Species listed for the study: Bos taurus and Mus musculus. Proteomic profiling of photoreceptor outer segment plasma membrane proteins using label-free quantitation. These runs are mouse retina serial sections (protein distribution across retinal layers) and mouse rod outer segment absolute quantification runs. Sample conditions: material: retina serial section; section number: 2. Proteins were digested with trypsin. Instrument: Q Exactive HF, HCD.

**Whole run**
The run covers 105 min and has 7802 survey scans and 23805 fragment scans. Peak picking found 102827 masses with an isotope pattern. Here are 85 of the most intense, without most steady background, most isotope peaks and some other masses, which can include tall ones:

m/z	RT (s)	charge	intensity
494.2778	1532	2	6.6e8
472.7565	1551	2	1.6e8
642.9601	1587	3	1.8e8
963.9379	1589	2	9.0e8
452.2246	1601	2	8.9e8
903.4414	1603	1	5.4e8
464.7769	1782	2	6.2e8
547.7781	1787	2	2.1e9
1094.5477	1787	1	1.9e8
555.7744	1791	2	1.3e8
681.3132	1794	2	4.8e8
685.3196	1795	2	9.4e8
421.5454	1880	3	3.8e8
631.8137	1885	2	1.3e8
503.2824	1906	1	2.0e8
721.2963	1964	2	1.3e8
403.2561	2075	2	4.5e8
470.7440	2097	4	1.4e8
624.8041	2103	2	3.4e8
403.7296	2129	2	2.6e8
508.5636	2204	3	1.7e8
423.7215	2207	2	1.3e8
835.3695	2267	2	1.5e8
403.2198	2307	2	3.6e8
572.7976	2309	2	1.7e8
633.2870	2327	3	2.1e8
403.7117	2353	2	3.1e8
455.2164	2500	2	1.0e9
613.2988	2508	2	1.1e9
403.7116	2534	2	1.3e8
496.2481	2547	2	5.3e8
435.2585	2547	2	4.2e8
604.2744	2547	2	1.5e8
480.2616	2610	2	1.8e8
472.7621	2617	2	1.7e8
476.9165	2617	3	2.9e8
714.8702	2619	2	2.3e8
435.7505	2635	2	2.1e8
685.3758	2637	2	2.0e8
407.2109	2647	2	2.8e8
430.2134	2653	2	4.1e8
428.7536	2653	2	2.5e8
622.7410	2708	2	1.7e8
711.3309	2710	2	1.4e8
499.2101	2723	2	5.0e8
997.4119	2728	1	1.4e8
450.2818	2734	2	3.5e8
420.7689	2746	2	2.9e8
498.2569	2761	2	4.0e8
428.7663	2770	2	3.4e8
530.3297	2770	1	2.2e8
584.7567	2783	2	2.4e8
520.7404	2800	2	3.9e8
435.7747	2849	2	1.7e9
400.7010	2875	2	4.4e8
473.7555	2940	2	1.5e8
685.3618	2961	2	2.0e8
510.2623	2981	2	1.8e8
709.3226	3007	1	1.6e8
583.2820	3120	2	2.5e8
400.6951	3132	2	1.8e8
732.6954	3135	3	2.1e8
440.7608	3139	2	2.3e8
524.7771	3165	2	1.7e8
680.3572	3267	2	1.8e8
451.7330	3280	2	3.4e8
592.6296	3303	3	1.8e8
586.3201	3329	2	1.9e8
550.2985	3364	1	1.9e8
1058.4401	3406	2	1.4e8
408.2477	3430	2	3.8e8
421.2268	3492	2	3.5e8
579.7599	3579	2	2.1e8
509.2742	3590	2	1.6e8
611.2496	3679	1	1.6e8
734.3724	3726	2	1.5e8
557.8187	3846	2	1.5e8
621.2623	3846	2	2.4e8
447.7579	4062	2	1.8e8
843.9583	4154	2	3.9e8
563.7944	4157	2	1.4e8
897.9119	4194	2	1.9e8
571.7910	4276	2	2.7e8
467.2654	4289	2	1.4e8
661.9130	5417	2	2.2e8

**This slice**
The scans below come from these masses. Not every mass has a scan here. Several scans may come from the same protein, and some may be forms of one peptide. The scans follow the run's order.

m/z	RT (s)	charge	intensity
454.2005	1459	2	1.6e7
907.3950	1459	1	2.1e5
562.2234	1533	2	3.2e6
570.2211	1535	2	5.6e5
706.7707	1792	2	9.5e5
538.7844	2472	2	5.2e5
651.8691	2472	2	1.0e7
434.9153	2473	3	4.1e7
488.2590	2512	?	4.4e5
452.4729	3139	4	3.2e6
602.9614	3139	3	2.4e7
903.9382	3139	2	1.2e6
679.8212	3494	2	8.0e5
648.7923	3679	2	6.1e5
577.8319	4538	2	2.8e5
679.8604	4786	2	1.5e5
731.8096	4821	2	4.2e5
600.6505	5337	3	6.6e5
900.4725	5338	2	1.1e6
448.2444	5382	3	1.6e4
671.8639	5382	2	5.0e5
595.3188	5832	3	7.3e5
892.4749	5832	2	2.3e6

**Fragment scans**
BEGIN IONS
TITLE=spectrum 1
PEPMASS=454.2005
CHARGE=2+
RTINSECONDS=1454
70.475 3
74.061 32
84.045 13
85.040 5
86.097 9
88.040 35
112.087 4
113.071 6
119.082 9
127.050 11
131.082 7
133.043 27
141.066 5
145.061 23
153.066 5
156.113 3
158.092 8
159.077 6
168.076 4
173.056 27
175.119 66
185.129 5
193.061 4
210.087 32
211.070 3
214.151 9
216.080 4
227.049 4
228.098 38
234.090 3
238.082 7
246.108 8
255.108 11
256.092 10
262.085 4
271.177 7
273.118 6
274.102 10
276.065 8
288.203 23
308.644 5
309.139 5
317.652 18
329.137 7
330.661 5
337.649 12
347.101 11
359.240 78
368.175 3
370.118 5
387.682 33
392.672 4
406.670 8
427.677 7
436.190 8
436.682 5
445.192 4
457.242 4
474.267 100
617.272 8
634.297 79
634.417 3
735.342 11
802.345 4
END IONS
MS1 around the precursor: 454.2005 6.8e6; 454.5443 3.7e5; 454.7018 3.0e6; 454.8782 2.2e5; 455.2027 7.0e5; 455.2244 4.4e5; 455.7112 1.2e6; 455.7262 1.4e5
Ranked matches:
* DGTC(cam)DALR, near certain
Protein: Rhodopsin kinase GRK1 (Grk1, Q9WVL4)
Fragment ions: y1+ = 175.119, y2+ = 288.203, y3+ = 359.240, y4+ = 474.267, y5+ = 634.297, y5++ = 317.652, y6+ = 735.342, y6++ = 368.175, b2+ = 173.056, b3+ = 274.102, y1-NH3+ = 158.092, y2-NH3+ = 271.177, y4-NH3+ = 457.242, y5-NH3+ = 617.272, y5-H2O++ = 308.644, y5-NH3++ = 309.139, y7-H2O++ = 387.682, b3-H2O+ = 256.092, a1+ = 88.040, a2+ = 145.061, a3+ = 246.108, prec-H2O++ = 445.192, int GT-CO = 131.082, int GT-H2O = 141.066, int GT = 159.077, int AL = 185.129, int TC(cam)-CO = 234.090, int TC(cam) = 262.085, int C(cam)D = 276.065, int C(cam)DA = 347.101, imm. T = 74.061, imm. L/I = 86.097, imm. R-NH3 = 112.087, imm. C(cam) = 133.043

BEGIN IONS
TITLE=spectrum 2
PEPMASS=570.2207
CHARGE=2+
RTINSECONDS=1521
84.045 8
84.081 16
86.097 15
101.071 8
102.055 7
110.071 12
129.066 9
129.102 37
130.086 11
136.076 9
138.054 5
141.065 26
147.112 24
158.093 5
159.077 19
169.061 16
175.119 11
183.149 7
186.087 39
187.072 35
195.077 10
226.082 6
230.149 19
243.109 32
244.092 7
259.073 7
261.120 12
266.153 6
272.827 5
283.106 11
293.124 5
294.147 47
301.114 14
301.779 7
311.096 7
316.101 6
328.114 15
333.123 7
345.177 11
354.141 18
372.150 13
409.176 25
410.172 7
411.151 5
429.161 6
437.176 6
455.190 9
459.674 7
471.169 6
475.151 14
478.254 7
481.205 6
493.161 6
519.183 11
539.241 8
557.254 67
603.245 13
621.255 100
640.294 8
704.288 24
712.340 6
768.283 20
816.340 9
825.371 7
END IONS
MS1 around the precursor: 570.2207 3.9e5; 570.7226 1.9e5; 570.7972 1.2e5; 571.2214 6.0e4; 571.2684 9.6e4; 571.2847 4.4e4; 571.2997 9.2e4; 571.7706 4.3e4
Ranked matches:
* ADGQM(ox)PDDM(ox)K, near certain
Protein: Rhodopsin kinase GRK1 (Grk1, Q9WVL4)
Fragment ions: y1+ = 147.112, y2+ = 294.147, y3+ = 409.176, y5+ = 621.255, y6+ = 768.283, b2+ = 187.072, b3+ = 244.092, b4+ = 372.150, b5+ = 519.183, y1-H2O+ = 129.102, y1-NH3+ = 130.086, y2-CH4SO+ = 230.149, y3-CH4SO+ = 345.177, y5-CH4SO+ = 557.254, y5-H2O+ = 603.245, y6-CH4SO+ = 704.288, b2-H2O+ = 169.061, b3-H2O+ = 226.082, b4-H2O+ = 354.141, b5-CH4SO+ = 455.190, a2+ = 159.077, int DGQ = 301.114, int PDD = 328.114, int GQM(ox) = 333.123, int M(ox)PDD = 475.151, imm. Q-NH3 = 84.045, imm. K-NH3 = 84.081, imm. Q = 101.071

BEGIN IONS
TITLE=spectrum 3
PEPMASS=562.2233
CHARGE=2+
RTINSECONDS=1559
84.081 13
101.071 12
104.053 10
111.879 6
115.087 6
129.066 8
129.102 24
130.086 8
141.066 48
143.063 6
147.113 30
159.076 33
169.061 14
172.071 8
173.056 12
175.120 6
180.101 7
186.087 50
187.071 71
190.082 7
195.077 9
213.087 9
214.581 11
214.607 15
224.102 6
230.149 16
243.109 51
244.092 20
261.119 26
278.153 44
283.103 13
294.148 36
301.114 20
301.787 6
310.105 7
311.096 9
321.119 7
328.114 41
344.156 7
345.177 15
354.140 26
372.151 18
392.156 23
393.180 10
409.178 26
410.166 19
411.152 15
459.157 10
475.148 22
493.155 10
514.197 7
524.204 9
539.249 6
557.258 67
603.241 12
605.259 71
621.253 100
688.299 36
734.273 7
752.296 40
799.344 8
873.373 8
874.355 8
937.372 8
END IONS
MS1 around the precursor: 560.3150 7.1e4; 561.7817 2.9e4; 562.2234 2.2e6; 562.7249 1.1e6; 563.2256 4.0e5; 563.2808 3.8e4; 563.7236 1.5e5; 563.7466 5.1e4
Relative to scan 2, the neutral mass is about 15.99 Da lighter. Recurring here: that scan's b2+, b3+, b4+, y1+, y2+, y3+ and y5+. Shifted by that mass: that scan's y6+ to 752.296.
Ranked matches:
* ADGQMPDDM(ox)K, very likely
Protein: Rhodopsin kinase GRK1 (Grk1, Q9WVL4)
Fragment ions: y1+ = 147.113, y2+ = 294.148, y3+ = 409.178, y4+ = 524.204, y5+ = 621.253, y6+ = 752.296, y8+ = 937.372, b2+ = 187.071, b3+ = 244.092, b4+ = 372.151, y1-H2O+ = 129.102, y1-NH3+ = 130.086, y2-CH4SO+ = 230.149, y3-CH4SO+ = 345.177, y5-CH4SO+ = 557.258, y5-H2O+ = 603.241, y6-CH4SO+ = 688.299, y8-CH4SO+ = 873.373, b2-H2O+ = 169.061, b4-H2O+ = 354.140, a2+ = 159.076, a4+ = 344.156, int DGQ = 301.114, int PDD = 328.114, int MPDD = 459.157, int PDDM(ox) = 475.148, imm. K-NH3 = 84.081, imm. Q = 101.071, imm. M = 104.053

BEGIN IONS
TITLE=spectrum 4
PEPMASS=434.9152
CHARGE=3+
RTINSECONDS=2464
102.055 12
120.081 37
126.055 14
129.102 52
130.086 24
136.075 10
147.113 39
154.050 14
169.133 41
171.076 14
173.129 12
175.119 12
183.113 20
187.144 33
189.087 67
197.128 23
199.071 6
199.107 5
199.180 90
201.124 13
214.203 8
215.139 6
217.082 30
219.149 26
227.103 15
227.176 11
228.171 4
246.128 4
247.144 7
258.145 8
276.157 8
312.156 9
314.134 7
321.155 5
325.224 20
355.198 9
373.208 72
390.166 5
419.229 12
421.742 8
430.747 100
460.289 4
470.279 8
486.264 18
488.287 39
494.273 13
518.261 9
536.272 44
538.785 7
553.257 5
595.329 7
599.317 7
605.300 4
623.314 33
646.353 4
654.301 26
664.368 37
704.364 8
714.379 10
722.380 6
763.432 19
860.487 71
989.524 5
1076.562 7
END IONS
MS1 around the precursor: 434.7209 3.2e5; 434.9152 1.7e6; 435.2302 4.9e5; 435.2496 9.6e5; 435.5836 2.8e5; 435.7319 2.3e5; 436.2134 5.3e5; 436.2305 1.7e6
Ranked matches:
* IISEPVKYPEK, near certain
Protein: Rhodopsin kinase GRK1 (Grk1, Q9WVL4)
Fragment ions: y1+ = 147.113, y2+ = 276.157, y3+ = 373.208, y4+ = 536.272, y5+ = 664.368, y6+ = 763.432, y7+ = 860.487, y7++ = 430.747, y8+ = 989.524, y9+ = 1076.562, y9++ = 538.785, y10++ = 595.329, b2+ = 227.176, y1-H2O+ = 129.102, y1-NH3+ = 130.086, y2-H2O+ = 258.145, y3-H2O+ = 355.198, y4-H2O+ = 518.261, y5-H2O+ = 646.353, y7-H2O++ = 421.742, y8-H2O++ = 486.264, a2+ = 199.180, int PV-CO = 169.133, int IS-CO = 173.129, int IS-H2O = 183.113, int SE-CO = 189.087, int PV = 197.128, int SE-H2O = 199.071, int EP-CO = 199.107, int IS = 201.124, int SE = 217.082, int EP = 227.103, int VK = 228.171, int SEP = 314.134, int PVK = 325.224, int YPE = 390.166, int PVKY = 488.287, int PVKYPE = 714.379, imm. E = 102.055, imm. Y = 136.075

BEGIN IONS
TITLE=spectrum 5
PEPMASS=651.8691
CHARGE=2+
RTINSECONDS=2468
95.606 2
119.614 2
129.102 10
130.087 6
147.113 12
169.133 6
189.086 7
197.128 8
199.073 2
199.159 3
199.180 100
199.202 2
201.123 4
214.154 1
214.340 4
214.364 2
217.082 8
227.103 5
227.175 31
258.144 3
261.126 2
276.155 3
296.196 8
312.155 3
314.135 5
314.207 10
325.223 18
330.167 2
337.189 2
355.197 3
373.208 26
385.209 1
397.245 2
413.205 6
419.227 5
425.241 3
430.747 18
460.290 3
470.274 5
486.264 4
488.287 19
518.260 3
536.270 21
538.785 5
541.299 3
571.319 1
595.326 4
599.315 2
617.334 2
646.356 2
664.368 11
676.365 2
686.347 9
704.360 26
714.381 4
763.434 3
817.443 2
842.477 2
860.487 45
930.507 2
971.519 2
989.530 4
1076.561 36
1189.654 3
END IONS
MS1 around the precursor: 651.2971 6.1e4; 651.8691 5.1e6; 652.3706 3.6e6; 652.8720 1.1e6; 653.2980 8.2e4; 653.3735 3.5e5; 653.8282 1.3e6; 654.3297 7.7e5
Same neutral mass as scan 4, at another charge and at about the same time. Shared peaks include that scan's y5+, y6+, y7+, y7++, y8+, y9+, y9++ and y10++.
Ranked matches:
* IISEPVKYPEK, near certain
Protein: Rhodopsin kinase GRK1 (Grk1, Q9WVL4)
Fragment ions: y1+ = 147.113, y2+ = 276.155, y3+ = 373.208, y4+ = 536.270, y5+ = 664.368, y6+ = 763.434, y7+ = 860.487, y7++ = 430.747, y8+ = 989.530, y9+ = 1076.561, y9++ = 538.785, y10+ = 1189.654, y10++ = 595.326, b2+ = 227.175, b3+ = 314.207, y1-H2O+ = 129.102, y1-NH3+ = 130.087, y2-H2O+ = 258.144, y3-H2O+ = 355.197, y4-H2O+ = 518.260, y5-H2O+ = 646.356, y7-H2O+ = 842.477, y8-H2O+ = 971.519, y8-H2O++ = 486.264, b3-H2O+ = 296.196, b4-H2O+ = 425.241, a2+ = 199.180, int PV-CO = 169.133, int SE-CO = 189.086, int PV = 197.128, int SE-H2O = 199.073, int IS = 201.123, int SE = 217.082, int EP = 227.103, int ISE-H2O = 312.155, int SEP = 314.135, int PVK = 325.223, int ISE = 330.167, int SEPV = 413.205, int PVKY = 488.287, int PVKYPE = 714.381

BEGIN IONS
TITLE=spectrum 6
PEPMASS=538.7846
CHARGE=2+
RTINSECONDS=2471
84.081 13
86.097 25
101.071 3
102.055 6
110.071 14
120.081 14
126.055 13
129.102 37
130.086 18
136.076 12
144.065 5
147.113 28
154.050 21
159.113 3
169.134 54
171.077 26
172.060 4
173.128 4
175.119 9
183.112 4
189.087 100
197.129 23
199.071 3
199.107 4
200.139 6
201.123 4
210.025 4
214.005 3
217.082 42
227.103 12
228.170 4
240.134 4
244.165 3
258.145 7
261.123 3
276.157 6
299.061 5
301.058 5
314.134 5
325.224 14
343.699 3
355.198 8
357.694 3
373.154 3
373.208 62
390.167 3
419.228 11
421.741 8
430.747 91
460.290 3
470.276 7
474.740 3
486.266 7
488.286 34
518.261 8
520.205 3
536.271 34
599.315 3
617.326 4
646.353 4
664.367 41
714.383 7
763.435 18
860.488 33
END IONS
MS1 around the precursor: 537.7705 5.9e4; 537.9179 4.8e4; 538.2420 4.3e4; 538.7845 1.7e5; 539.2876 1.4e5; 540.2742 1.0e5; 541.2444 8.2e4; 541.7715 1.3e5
Against scan 5, the neutral mass is about 226.17 Da lighter. The two peak together, so the shorter may have broken off the longer in the ion source. Recurring here: scan 5's y1+, y2+, y3+, y4+, y5+, y6+, y7+ and y7++.
Ranked matches:
* SEPVKYPEK, near certain
Protein: Rhodopsin kinase GRK1 (Grk1, Q9WVL4)
Fragment ions: y1+ = 147.113, y2+ = 276.157, y3+ = 373.208, y4+ = 536.271, y5+ = 664.367, y6+ = 763.435, y7+ = 860.488, y7++ = 430.747, b2+ = 217.082, b3+ = 314.134, y1-H2O+ = 129.102, y1-NH3+ = 130.086, y2-H2O+ = 258.145, y3-H2O+ = 355.198, y4-H2O+ = 518.261, y5-H2O+ = 646.353, y7-H2O++ = 421.741, y8-H2O++ = 486.266, b2-H2O+ = 199.071, a2+ = 189.087, int PV-CO = 169.134, int PV = 197.129, int EP-CO = 199.107, int EP = 227.103, int VK = 228.170, int YP = 261.123, int PVK = 325.224, int YPE = 390.167, int PVKY = 488.286, int PVKYPE = 714.383, imm. K-NH3 = 84.081, imm. E = 102.055, imm. Y = 136.076

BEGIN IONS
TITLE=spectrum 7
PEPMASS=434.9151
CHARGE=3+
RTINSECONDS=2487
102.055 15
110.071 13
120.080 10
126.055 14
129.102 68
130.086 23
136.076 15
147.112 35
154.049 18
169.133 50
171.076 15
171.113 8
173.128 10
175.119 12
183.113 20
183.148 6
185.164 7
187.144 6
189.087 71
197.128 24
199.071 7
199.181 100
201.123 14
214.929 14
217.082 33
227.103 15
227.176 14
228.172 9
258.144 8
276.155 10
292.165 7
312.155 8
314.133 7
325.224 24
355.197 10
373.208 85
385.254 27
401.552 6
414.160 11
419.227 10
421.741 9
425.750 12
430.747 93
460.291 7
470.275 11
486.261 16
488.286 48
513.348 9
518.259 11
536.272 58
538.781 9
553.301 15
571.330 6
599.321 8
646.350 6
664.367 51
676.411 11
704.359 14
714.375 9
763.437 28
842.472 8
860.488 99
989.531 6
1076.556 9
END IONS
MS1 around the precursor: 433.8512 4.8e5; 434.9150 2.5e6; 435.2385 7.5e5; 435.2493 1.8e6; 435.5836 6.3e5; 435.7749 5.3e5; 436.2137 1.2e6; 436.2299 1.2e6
Same neutral mass as scan 5, in a different charge state and at about the same time. Shared peaks include that scan's y4+, y5+, y6+, y7+, y7++, y8+, y9+ and y9++.
Ranked matches:
* IISEPVKYPEK, near certain
Protein: Rhodopsin kinase GRK1 (Grk1, Q9WVL4)
Fragment ions: y1+ = 147.112, y2+ = 276.155, y3+ = 373.208, y4+ = 536.272, y5+ = 664.367, y6+ = 763.437, y7+ = 860.488, y7++ = 430.747, y8+ = 989.531, y9+ = 1076.556, y9++ = 538.781, b2+ = 227.176, y1-H2O+ = 129.102, y1-NH3+ = 130.086, y2-H2O+ = 258.144, y3-H2O+ = 355.197, y4-H2O+ = 518.259, y5-H2O+ = 646.350, y7-H2O+ = 842.472, y7-H2O++ = 421.741, y8-H2O++ = 486.261, a2+ = 199.181, int PV-CO = 169.133, int IS-CO = 173.128, int IS-H2O = 183.113, int SE-CO = 189.087, int PV = 197.128, int SE-H2O = 199.071, int IS = 201.123, int SE = 217.082, int EP = 227.103, int VK = 228.172, int KY = 292.165, int SEP = 314.133, int PVK = 325.224, int PVKY = 488.286, imm. E = 102.055, imm. Y = 136.076

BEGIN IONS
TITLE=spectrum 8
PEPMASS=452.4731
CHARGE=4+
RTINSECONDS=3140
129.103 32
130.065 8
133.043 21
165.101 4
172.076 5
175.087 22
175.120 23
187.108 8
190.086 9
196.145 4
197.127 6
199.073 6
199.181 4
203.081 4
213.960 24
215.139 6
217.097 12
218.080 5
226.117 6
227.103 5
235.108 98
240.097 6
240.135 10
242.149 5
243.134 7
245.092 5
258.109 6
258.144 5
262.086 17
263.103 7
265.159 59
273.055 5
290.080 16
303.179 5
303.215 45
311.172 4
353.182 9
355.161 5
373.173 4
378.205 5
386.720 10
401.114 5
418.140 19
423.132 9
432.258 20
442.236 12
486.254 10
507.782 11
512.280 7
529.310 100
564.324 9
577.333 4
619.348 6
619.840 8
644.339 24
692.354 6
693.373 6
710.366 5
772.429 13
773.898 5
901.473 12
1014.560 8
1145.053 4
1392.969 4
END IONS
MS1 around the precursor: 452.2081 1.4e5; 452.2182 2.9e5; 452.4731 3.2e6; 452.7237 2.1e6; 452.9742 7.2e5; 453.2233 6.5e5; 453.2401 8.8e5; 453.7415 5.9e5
Ranked matches:
* DFC(cam)EQLLEKDPEKR, near certain
Protein: Rhodopsin kinase GRK1 (Grk1, Q9WVL4)
Fragment ions: y1+ = 175.120, y2+ = 303.215, y3+ = 432.258, y4+ = 529.310, y4++ = 265.159, y5+ = 644.339, y6+ = 772.429, y6++ = 386.720, y7+ = 901.473, y8+ = 1014.560, y8++ = 507.782, y9++ = 564.324, b2+ = 263.103, b3+ = 423.132, y4-NH3+ = 512.280, y6-NH3++ = 378.205, y7-H2O++ = 442.236, y10-H2O++ = 619.348, y10-NH3++ = 619.840, b2-H2O+ = 245.092, a2+ = 235.108, int LE-CO = 215.139, int PE = 227.103, int EQ-H2O = 240.097, int EK-H2O = 240.135, int QL = 242.149, int LE = 243.134, int EQ = 258.109, int EK = 258.144, int C(cam)E-CO = 262.086, int C(cam)E = 290.080, int EKD-H2O = 355.161, int EKD = 373.173, int C(cam)EQ = 418.140, int LEKD = 486.254, imm. C(cam) = 133.043

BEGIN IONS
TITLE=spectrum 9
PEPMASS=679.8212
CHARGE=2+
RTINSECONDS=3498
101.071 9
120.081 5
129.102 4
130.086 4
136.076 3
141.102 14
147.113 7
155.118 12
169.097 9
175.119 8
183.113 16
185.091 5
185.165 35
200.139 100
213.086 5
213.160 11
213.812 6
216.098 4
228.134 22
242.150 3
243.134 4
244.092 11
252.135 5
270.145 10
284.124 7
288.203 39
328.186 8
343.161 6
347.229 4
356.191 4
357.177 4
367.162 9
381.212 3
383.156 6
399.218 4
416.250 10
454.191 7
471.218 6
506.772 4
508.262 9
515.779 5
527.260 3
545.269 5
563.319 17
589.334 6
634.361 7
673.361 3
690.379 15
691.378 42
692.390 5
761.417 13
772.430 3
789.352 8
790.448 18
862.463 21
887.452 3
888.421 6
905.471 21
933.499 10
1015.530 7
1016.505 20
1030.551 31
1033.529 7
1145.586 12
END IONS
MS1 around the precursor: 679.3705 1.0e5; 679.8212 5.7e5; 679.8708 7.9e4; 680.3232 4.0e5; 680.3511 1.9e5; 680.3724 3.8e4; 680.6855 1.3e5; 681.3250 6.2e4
Ranked matches:
* NIQDVGAFS(ph)TVK, very likely
Protein: Rhodopsin kinase GRK1 (Grk1, Q9WVL4)
Fragment ions: y1+ = 147.113, y3+ = 347.229, y7+ = 789.352, y8+ = 888.421, b2+ = 228.134, b3+ = 356.191, b4+ = 471.218, y1-H2O+ = 129.102, y1-NH3+ = 130.086, y4-H3PO4+ = 416.250, y5-H3PO4+ = 563.319, y6-H3PO4+ = 634.361, y7-H3PO4+ = 691.378, y8-H3PO4+ = 790.448, y9-H3PO4+ = 905.471, y10-H3PO4+ = 1033.529, b4-NH3+ = 454.191, a2+ = 200.139, int QD-CO = 216.098, int IQ = 242.150, int QD = 244.092, int QDV = 343.161, int IQD = 357.177, imm. Q = 101.071, imm. F = 120.081

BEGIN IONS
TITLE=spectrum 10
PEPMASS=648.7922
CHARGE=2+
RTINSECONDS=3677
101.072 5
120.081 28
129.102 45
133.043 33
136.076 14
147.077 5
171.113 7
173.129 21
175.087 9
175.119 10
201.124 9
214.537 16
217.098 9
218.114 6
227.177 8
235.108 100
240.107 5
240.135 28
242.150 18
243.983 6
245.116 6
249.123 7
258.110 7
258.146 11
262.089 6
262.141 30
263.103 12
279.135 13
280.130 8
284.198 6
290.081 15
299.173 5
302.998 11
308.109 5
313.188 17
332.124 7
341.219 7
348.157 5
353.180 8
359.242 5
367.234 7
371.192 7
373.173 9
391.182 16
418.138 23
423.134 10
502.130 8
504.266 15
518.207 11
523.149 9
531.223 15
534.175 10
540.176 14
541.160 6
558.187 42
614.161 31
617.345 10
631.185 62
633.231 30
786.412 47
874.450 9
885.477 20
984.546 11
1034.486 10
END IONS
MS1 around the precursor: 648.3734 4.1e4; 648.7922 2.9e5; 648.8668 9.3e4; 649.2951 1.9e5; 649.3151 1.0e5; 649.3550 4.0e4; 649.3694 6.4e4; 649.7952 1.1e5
Compared with scan 8, the neutral mass is about 510.29 Da lighter. The peaks in common include that scan's b2+ and b3+. Shifted by that mass: scan 8's y6+ to 262.141 (y2+ here), y7+ to 391.182 (y3+ here), y8+ to 504.266 (y4+ here).
Ranked matches:
* DFC(cam)EQLLEKD, near certain
Protein: Rhodopsin kinase GRK1 (Grk1, Q9WVL4)
Fragment ions: y2+ = 262.141, y3+ = 391.182, y4+ = 504.266, y5+ = 617.345, y7+ = 874.450, y8+ = 1034.486, b2+ = 263.103, b3+ = 423.134, y2-NH3+ = 245.116, y3-H2O+ = 373.173, a2+ = 235.108, int EQL-H2O = 353.180, int EQL = 371.192, int C(cam)EQ = 418.138, int C(cam)EQL = 531.223, imm. Q = 101.072, imm. F = 120.081, imm. C(cam) = 133.043

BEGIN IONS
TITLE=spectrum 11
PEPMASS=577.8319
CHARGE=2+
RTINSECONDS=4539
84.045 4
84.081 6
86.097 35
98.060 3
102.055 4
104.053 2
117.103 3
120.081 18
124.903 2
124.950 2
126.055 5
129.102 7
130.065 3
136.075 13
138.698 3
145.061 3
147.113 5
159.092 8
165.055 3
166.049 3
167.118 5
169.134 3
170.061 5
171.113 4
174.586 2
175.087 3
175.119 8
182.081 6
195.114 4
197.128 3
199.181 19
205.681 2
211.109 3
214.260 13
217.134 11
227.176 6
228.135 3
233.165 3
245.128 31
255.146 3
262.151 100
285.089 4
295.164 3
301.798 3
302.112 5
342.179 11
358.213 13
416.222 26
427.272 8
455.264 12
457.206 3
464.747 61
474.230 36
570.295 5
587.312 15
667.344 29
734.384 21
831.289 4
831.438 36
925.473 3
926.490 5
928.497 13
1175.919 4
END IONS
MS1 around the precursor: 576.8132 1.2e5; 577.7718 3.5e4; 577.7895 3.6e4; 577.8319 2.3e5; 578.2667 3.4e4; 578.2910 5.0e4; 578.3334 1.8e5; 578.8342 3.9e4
Ranked matches:
* LIPPFIPDSR, near certain
Protein: Rhodopsin kinase GRK1 (Grk1, Q9WVL4)
Fragment ions: y1+ = 175.119, y2+ = 262.151, y4+ = 474.230, y5+ = 587.312, y6+ = 734.384, y7+ = 831.438, y7++ = 416.222, y8+ = 928.497, y8++ = 464.747, b2+ = 227.176, y2-NH3+ = 245.128, y4-NH3+ = 457.206, y5-NH3+ = 570.295, a2+ = 199.181, int PP-CO = 167.118, int PP = 195.114, int PPF = 342.179, int PFI = 358.213, int IPPF = 455.264, int PPFIPD = 667.344, imm. L/I = 86.097, imm. F = 120.081

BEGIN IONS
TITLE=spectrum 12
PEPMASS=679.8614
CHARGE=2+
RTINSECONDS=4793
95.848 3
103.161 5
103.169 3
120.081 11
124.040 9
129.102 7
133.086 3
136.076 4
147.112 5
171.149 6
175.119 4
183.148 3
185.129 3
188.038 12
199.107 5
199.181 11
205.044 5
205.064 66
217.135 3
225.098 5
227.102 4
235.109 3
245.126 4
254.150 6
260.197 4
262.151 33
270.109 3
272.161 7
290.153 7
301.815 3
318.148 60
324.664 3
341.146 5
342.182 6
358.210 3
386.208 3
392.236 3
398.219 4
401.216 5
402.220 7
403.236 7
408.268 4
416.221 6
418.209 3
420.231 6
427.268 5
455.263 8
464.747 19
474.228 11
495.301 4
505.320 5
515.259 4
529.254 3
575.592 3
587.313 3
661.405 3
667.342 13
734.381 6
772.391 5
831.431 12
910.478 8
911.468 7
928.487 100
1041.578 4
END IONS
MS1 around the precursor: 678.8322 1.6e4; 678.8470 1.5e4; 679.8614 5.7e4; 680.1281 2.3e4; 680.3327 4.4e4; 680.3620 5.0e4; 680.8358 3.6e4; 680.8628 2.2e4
Against scan 11, this peptide measures about 204.06 Da heavier. Shared peaks include scan 11's y2+, y4+, y5+, y6+, y7+, y7++, y8+ and y8++.
Ranked matches:
* GM(ox)LIPPFIPDSR, near certain
Protein: Rhodopsin kinase GRK1 (Grk1, Q9WVL4)
Fragment ions: y1+ = 175.119, y2+ = 262.151, y4+ = 474.228, y5+ = 587.313, y6+ = 734.381, y7+ = 831.431, y7++ = 416.221, y8+ = 928.487, y8++ = 464.747, y9+ = 1041.578, b2+ = 205.064, b3+ = 318.148, y2-NH3+ = 245.126, y8-H2O+ = 910.478, y8-NH3+ = 911.468, b3-CH4SO+ = 254.150, a3+ = 290.153, int PPF = 342.182, int PFI = 358.210, int IPPF = 455.263, int PPFIPD = 667.342, imm. F = 120.081

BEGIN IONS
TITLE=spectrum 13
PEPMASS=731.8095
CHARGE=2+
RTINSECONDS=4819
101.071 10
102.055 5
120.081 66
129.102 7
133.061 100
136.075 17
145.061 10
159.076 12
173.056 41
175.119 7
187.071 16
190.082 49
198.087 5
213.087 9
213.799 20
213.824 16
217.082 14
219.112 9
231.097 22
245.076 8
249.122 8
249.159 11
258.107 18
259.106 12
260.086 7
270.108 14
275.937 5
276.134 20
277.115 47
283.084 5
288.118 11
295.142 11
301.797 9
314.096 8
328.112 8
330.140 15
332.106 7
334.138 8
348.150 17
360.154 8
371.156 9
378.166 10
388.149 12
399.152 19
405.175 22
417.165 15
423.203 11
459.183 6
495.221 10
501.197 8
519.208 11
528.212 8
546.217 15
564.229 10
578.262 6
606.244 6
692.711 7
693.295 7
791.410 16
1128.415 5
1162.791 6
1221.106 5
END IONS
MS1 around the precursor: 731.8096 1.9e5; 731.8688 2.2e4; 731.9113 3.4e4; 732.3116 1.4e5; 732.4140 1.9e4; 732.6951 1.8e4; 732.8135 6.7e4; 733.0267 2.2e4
Ranked matches:
* ADTEFFQEFASGN, near certain
Protein: Rhodopsin kinase GRK1 (Grk1, Q9WVL4)
Fragment ions: y1+ = 133.061, y2+ = 190.082, y3+ = 277.115, y4+ = 348.150, y5+ = 495.221, b2+ = 187.071, b3+ = 288.118, b4+ = 417.165, b5+ = 564.229, y2-NH3+ = 173.056, y3-H2O+ = 259.106, y3-NH3+ = 260.086, y4-H2O+ = 330.140, y6-H2O+ = 606.244, b3-H2O+ = 270.108, b4-H2O+ = 399.152, b5-H2O+ = 546.217, b6-H2O+ = 693.295, a2+ = 159.076, int SG = 145.061, int TE-H2O = 213.087, int DT = 217.082, int FA = 219.112, int TE = 231.097, int QE = 258.107, int FQ = 276.134, int FF = 295.142, int TEF-H2O = 360.154, int TEF = 378.166, int FQE = 405.175, int FFQ = 423.203, imm. Q = 101.071, imm. E = 102.055, imm. F = 120.081

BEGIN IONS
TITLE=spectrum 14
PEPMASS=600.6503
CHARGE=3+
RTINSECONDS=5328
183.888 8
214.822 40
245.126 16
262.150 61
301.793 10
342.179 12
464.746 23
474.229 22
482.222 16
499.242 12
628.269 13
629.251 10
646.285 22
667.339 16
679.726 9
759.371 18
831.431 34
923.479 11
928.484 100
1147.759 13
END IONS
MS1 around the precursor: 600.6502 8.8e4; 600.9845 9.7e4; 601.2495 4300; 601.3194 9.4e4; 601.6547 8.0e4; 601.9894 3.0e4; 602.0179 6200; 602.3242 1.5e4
Relative to scan 12, the neutral mass is about 441.22 Da heavier. Shared peaks include that scan's y2+, y4+, y7+, y8+ and y8++. Moved by the same mass: that scan's b2+ to 646.285 (b6+ here), b3+ to 759.371 (b7+ here).
Ranked matches:
* QLEAGM(ox)LIPPFIPDSR, very likely
Protein: Rhodopsin kinase GRK1 (Grk1, Q9WVL4)
Fragment ions: y2+ = 262.150, y4+ = 474.229, y7+ = 831.431, y8+ = 928.484, y8++ = 464.746, b6+ = 646.285, b7+ = 759.371, y2-NH3+ = 245.126, b5-NH3+ = 482.222, b6-H2O+ = 628.269, b6-NH3+ = 629.251, int PPF = 342.179, int PPFIPD = 667.339

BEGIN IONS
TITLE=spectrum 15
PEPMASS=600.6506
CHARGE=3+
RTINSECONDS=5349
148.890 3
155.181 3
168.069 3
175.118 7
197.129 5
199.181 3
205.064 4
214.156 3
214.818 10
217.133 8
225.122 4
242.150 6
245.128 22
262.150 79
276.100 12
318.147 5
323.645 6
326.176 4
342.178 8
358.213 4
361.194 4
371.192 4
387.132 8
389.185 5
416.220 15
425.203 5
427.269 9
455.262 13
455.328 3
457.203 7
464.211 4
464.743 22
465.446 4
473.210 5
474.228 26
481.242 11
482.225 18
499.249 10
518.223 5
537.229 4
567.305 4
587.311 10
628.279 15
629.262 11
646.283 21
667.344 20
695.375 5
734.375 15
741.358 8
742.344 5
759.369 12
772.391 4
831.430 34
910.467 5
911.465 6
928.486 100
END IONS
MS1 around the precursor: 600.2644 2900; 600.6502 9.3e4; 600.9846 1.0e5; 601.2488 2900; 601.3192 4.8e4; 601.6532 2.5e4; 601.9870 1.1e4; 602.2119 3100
Same precursor as scan 14 and at about the same time. Recurring here: scan 14's b6+, b7+, y2+, y4+, y7+, y8+ and y8++.
Ranked matches:
* QLEAGM(ox)LIPPFIPDSR, near certain
Protein: Rhodopsin kinase GRK1 (Grk1, Q9WVL4)
Fragment ions: y1+ = 175.118, y2+ = 262.150, y4+ = 474.228, y5+ = 587.311, y6+ = 734.375, y7+ = 831.430, y7++ = 416.220, y8+ = 928.486, y8++ = 464.743, b2+ = 242.150, b3+ = 371.192, b5+ = 499.249, b6+ = 646.283, b7+ = 759.369, y4-NH3+ = 457.203, y8-H2O+ = 910.467, y8-NH3+ = 911.465, b2-NH3+ = 225.122, b4-NH3+ = 425.203, b5-H2O+ = 481.242, b5-NH3+ = 482.225, b6-H2O+ = 628.279, b6-NH3+ = 629.262, b7-H2O+ = 741.358, b7-NH3+ = 742.344, a2+ = 214.156, int GM(ox) = 205.064, int PF-CO = 217.133, int PF = 245.128, int AGM(ox) = 276.100, int GM(ox)L = 318.147, int PPF = 342.178, int PFI = 358.213, int AGM(ox)L = 389.185, int IPPF = 455.262, int PPFIPD = 667.344

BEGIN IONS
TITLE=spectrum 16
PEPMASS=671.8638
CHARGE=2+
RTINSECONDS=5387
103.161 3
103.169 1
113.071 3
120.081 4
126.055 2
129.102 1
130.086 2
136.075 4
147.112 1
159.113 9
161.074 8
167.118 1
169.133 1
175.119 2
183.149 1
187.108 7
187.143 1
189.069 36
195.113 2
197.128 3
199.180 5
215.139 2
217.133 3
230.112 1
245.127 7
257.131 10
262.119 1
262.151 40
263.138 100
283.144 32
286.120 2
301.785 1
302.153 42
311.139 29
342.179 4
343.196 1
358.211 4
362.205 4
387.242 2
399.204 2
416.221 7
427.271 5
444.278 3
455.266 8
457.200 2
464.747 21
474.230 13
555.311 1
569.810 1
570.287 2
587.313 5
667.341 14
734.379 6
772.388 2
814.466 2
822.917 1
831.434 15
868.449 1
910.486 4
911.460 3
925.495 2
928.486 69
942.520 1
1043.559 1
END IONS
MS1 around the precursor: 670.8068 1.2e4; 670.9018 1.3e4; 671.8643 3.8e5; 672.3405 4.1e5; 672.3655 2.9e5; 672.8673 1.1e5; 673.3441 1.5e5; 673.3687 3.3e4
Compared with scan 12, this peptide measures about 16.00 Da lighter. Recurring here: scan 12's y2+, y4+, y5+, y6+, y7+, y7++, y8+ and y8++. Shifted by that mass: that scan's b2+ to 189.069, b3+ to 302.153.
Ranked matches:
* GMLIPPFIPDSR, near certain
Protein: Rhodopsin kinase GRK1 (Grk1, Q9WVL4)
Fragment ions: y1+ = 175.119, y2+ = 262.151, y4+ = 474.230, y5+ = 587.313, y6+ = 734.379, y7+ = 831.434, y7++ = 416.221, y8+ = 928.486, y8++ = 464.747, b2+ = 189.069, b3+ = 302.153, y2-NH3+ = 245.127, y4-NH3+ = 457.200, y5-NH3+ = 570.287, y8-NH3+ = 911.460, a2+ = 161.074, int PP-CO = 167.118, int PP = 195.113, int PPF = 342.179, int PFI = 358.211, int MLIP = 455.266, int PPFIPD = 667.341, imm. F = 120.081

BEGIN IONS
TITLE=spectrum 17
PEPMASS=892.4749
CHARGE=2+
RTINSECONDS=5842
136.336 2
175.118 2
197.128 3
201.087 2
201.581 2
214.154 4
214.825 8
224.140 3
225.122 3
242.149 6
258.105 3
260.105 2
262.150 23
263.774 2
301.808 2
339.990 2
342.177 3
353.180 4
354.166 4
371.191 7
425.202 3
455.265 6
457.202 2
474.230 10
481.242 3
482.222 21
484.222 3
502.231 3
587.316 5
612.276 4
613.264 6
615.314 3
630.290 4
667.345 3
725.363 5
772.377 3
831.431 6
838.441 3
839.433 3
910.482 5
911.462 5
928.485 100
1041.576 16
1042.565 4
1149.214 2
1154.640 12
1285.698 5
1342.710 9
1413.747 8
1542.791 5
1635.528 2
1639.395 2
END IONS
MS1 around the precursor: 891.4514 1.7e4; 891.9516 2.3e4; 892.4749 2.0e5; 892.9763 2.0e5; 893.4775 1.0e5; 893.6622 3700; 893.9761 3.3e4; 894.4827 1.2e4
Against scan 14, this peptide measures about 15.99 Da lighter. Recurring here: scan 14's y2+, y4+, y7+ and y8+. Moved by the same mass: that scan's b6+ to 630.290.
Ranked matches:
* QLEAGMLIPPFIPDSR, near certain
Protein: Rhodopsin kinase GRK1 (Grk1, Q9WVL4)
Fragment ions: y1+ = 175.118, y2+ = 262.150, y4+ = 474.230, y5+ = 587.316, y7+ = 831.431, y8+ = 928.485, y9+ = 1041.576, y10+ = 1154.640, y11+ = 1285.698, y12+ = 1342.710, y13+ = 1413.747, y14+ = 1542.791, b2+ = 242.149, b3+ = 371.191, b6+ = 630.290, y4-NH3+ = 457.202, y8-H2O+ = 910.482, y8-NH3+ = 911.462, b2-H2O+ = 224.140, b2-NH3+ = 225.122, b3-H2O+ = 353.180, b3-NH3+ = 354.166, b4-NH3+ = 425.202, b5-H2O+ = 481.242, b5-NH3+ = 482.222, b6-H2O+ = 612.276, b6-NH3+ = 613.264, b7-H2O+ = 725.363, b8-H2O+ = 838.441, b8-NH3+ = 839.433, a2+ = 214.154, int EA = 201.087, int AGM = 260.105, int MLIP = 455.265, int PPFIPD = 667.345

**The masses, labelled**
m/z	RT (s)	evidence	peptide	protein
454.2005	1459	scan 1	DGTC(cam)DALR	Grk1
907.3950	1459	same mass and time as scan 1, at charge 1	DGTC(cam)DALR	Grk1
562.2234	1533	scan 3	ADGQMPDDM(ox)K	Grk1
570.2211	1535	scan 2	ADGQM(ox)PDDM(ox)K	Grk1
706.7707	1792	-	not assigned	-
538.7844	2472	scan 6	SEPVKYPEK	Grk1
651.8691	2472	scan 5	IISEPVKYPEK	Grk1
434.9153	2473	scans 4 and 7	IISEPVKYPEK	Grk1
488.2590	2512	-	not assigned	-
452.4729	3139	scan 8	DFC(cam)EQLLEKDPEKR	Grk1
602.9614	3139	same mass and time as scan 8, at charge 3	DFC(cam)EQLLEKDPEKR	Grk1
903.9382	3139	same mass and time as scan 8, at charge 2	DFC(cam)EQLLEKDPEKR	Grk1
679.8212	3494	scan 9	NIQDVGAFS(ph)TVK	Grk1
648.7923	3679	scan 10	DFC(cam)EQLLEKD	Grk1
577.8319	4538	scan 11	LIPPFIPDSR	Grk1
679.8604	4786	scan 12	GM(ox)LIPPFIPDSR	Grk1
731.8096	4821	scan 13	ADTEFFQEFASGN	Grk1
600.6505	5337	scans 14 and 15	QLEAGM(ox)LIPPFIPDSR	Grk1
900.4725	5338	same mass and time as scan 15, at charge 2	QLEAGM(ox)LIPPFIPDSR	Grk1
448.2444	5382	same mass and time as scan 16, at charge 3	GMLIPPFIPDSR	Grk1
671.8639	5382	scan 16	GMLIPPFIPDSR	Grk1
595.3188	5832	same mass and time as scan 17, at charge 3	QLEAGMLIPPFIPDSR	Grk1
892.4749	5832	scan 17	QLEAGMLIPPFIPDSR	Grk1

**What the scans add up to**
- Scans 1, 2, 3, 4, 5, 6, 7, 8, 9, 10, 11, 12, 13, 14, 15, 16 and 17: 11 peptides of Rhodopsin kinase GRK1 (Grk1, Q9WVL4). These scans cover residues 408-418, 425-438, 443-450, 462-477, 483-494, 501-513 and 536-545 of its 564 residues.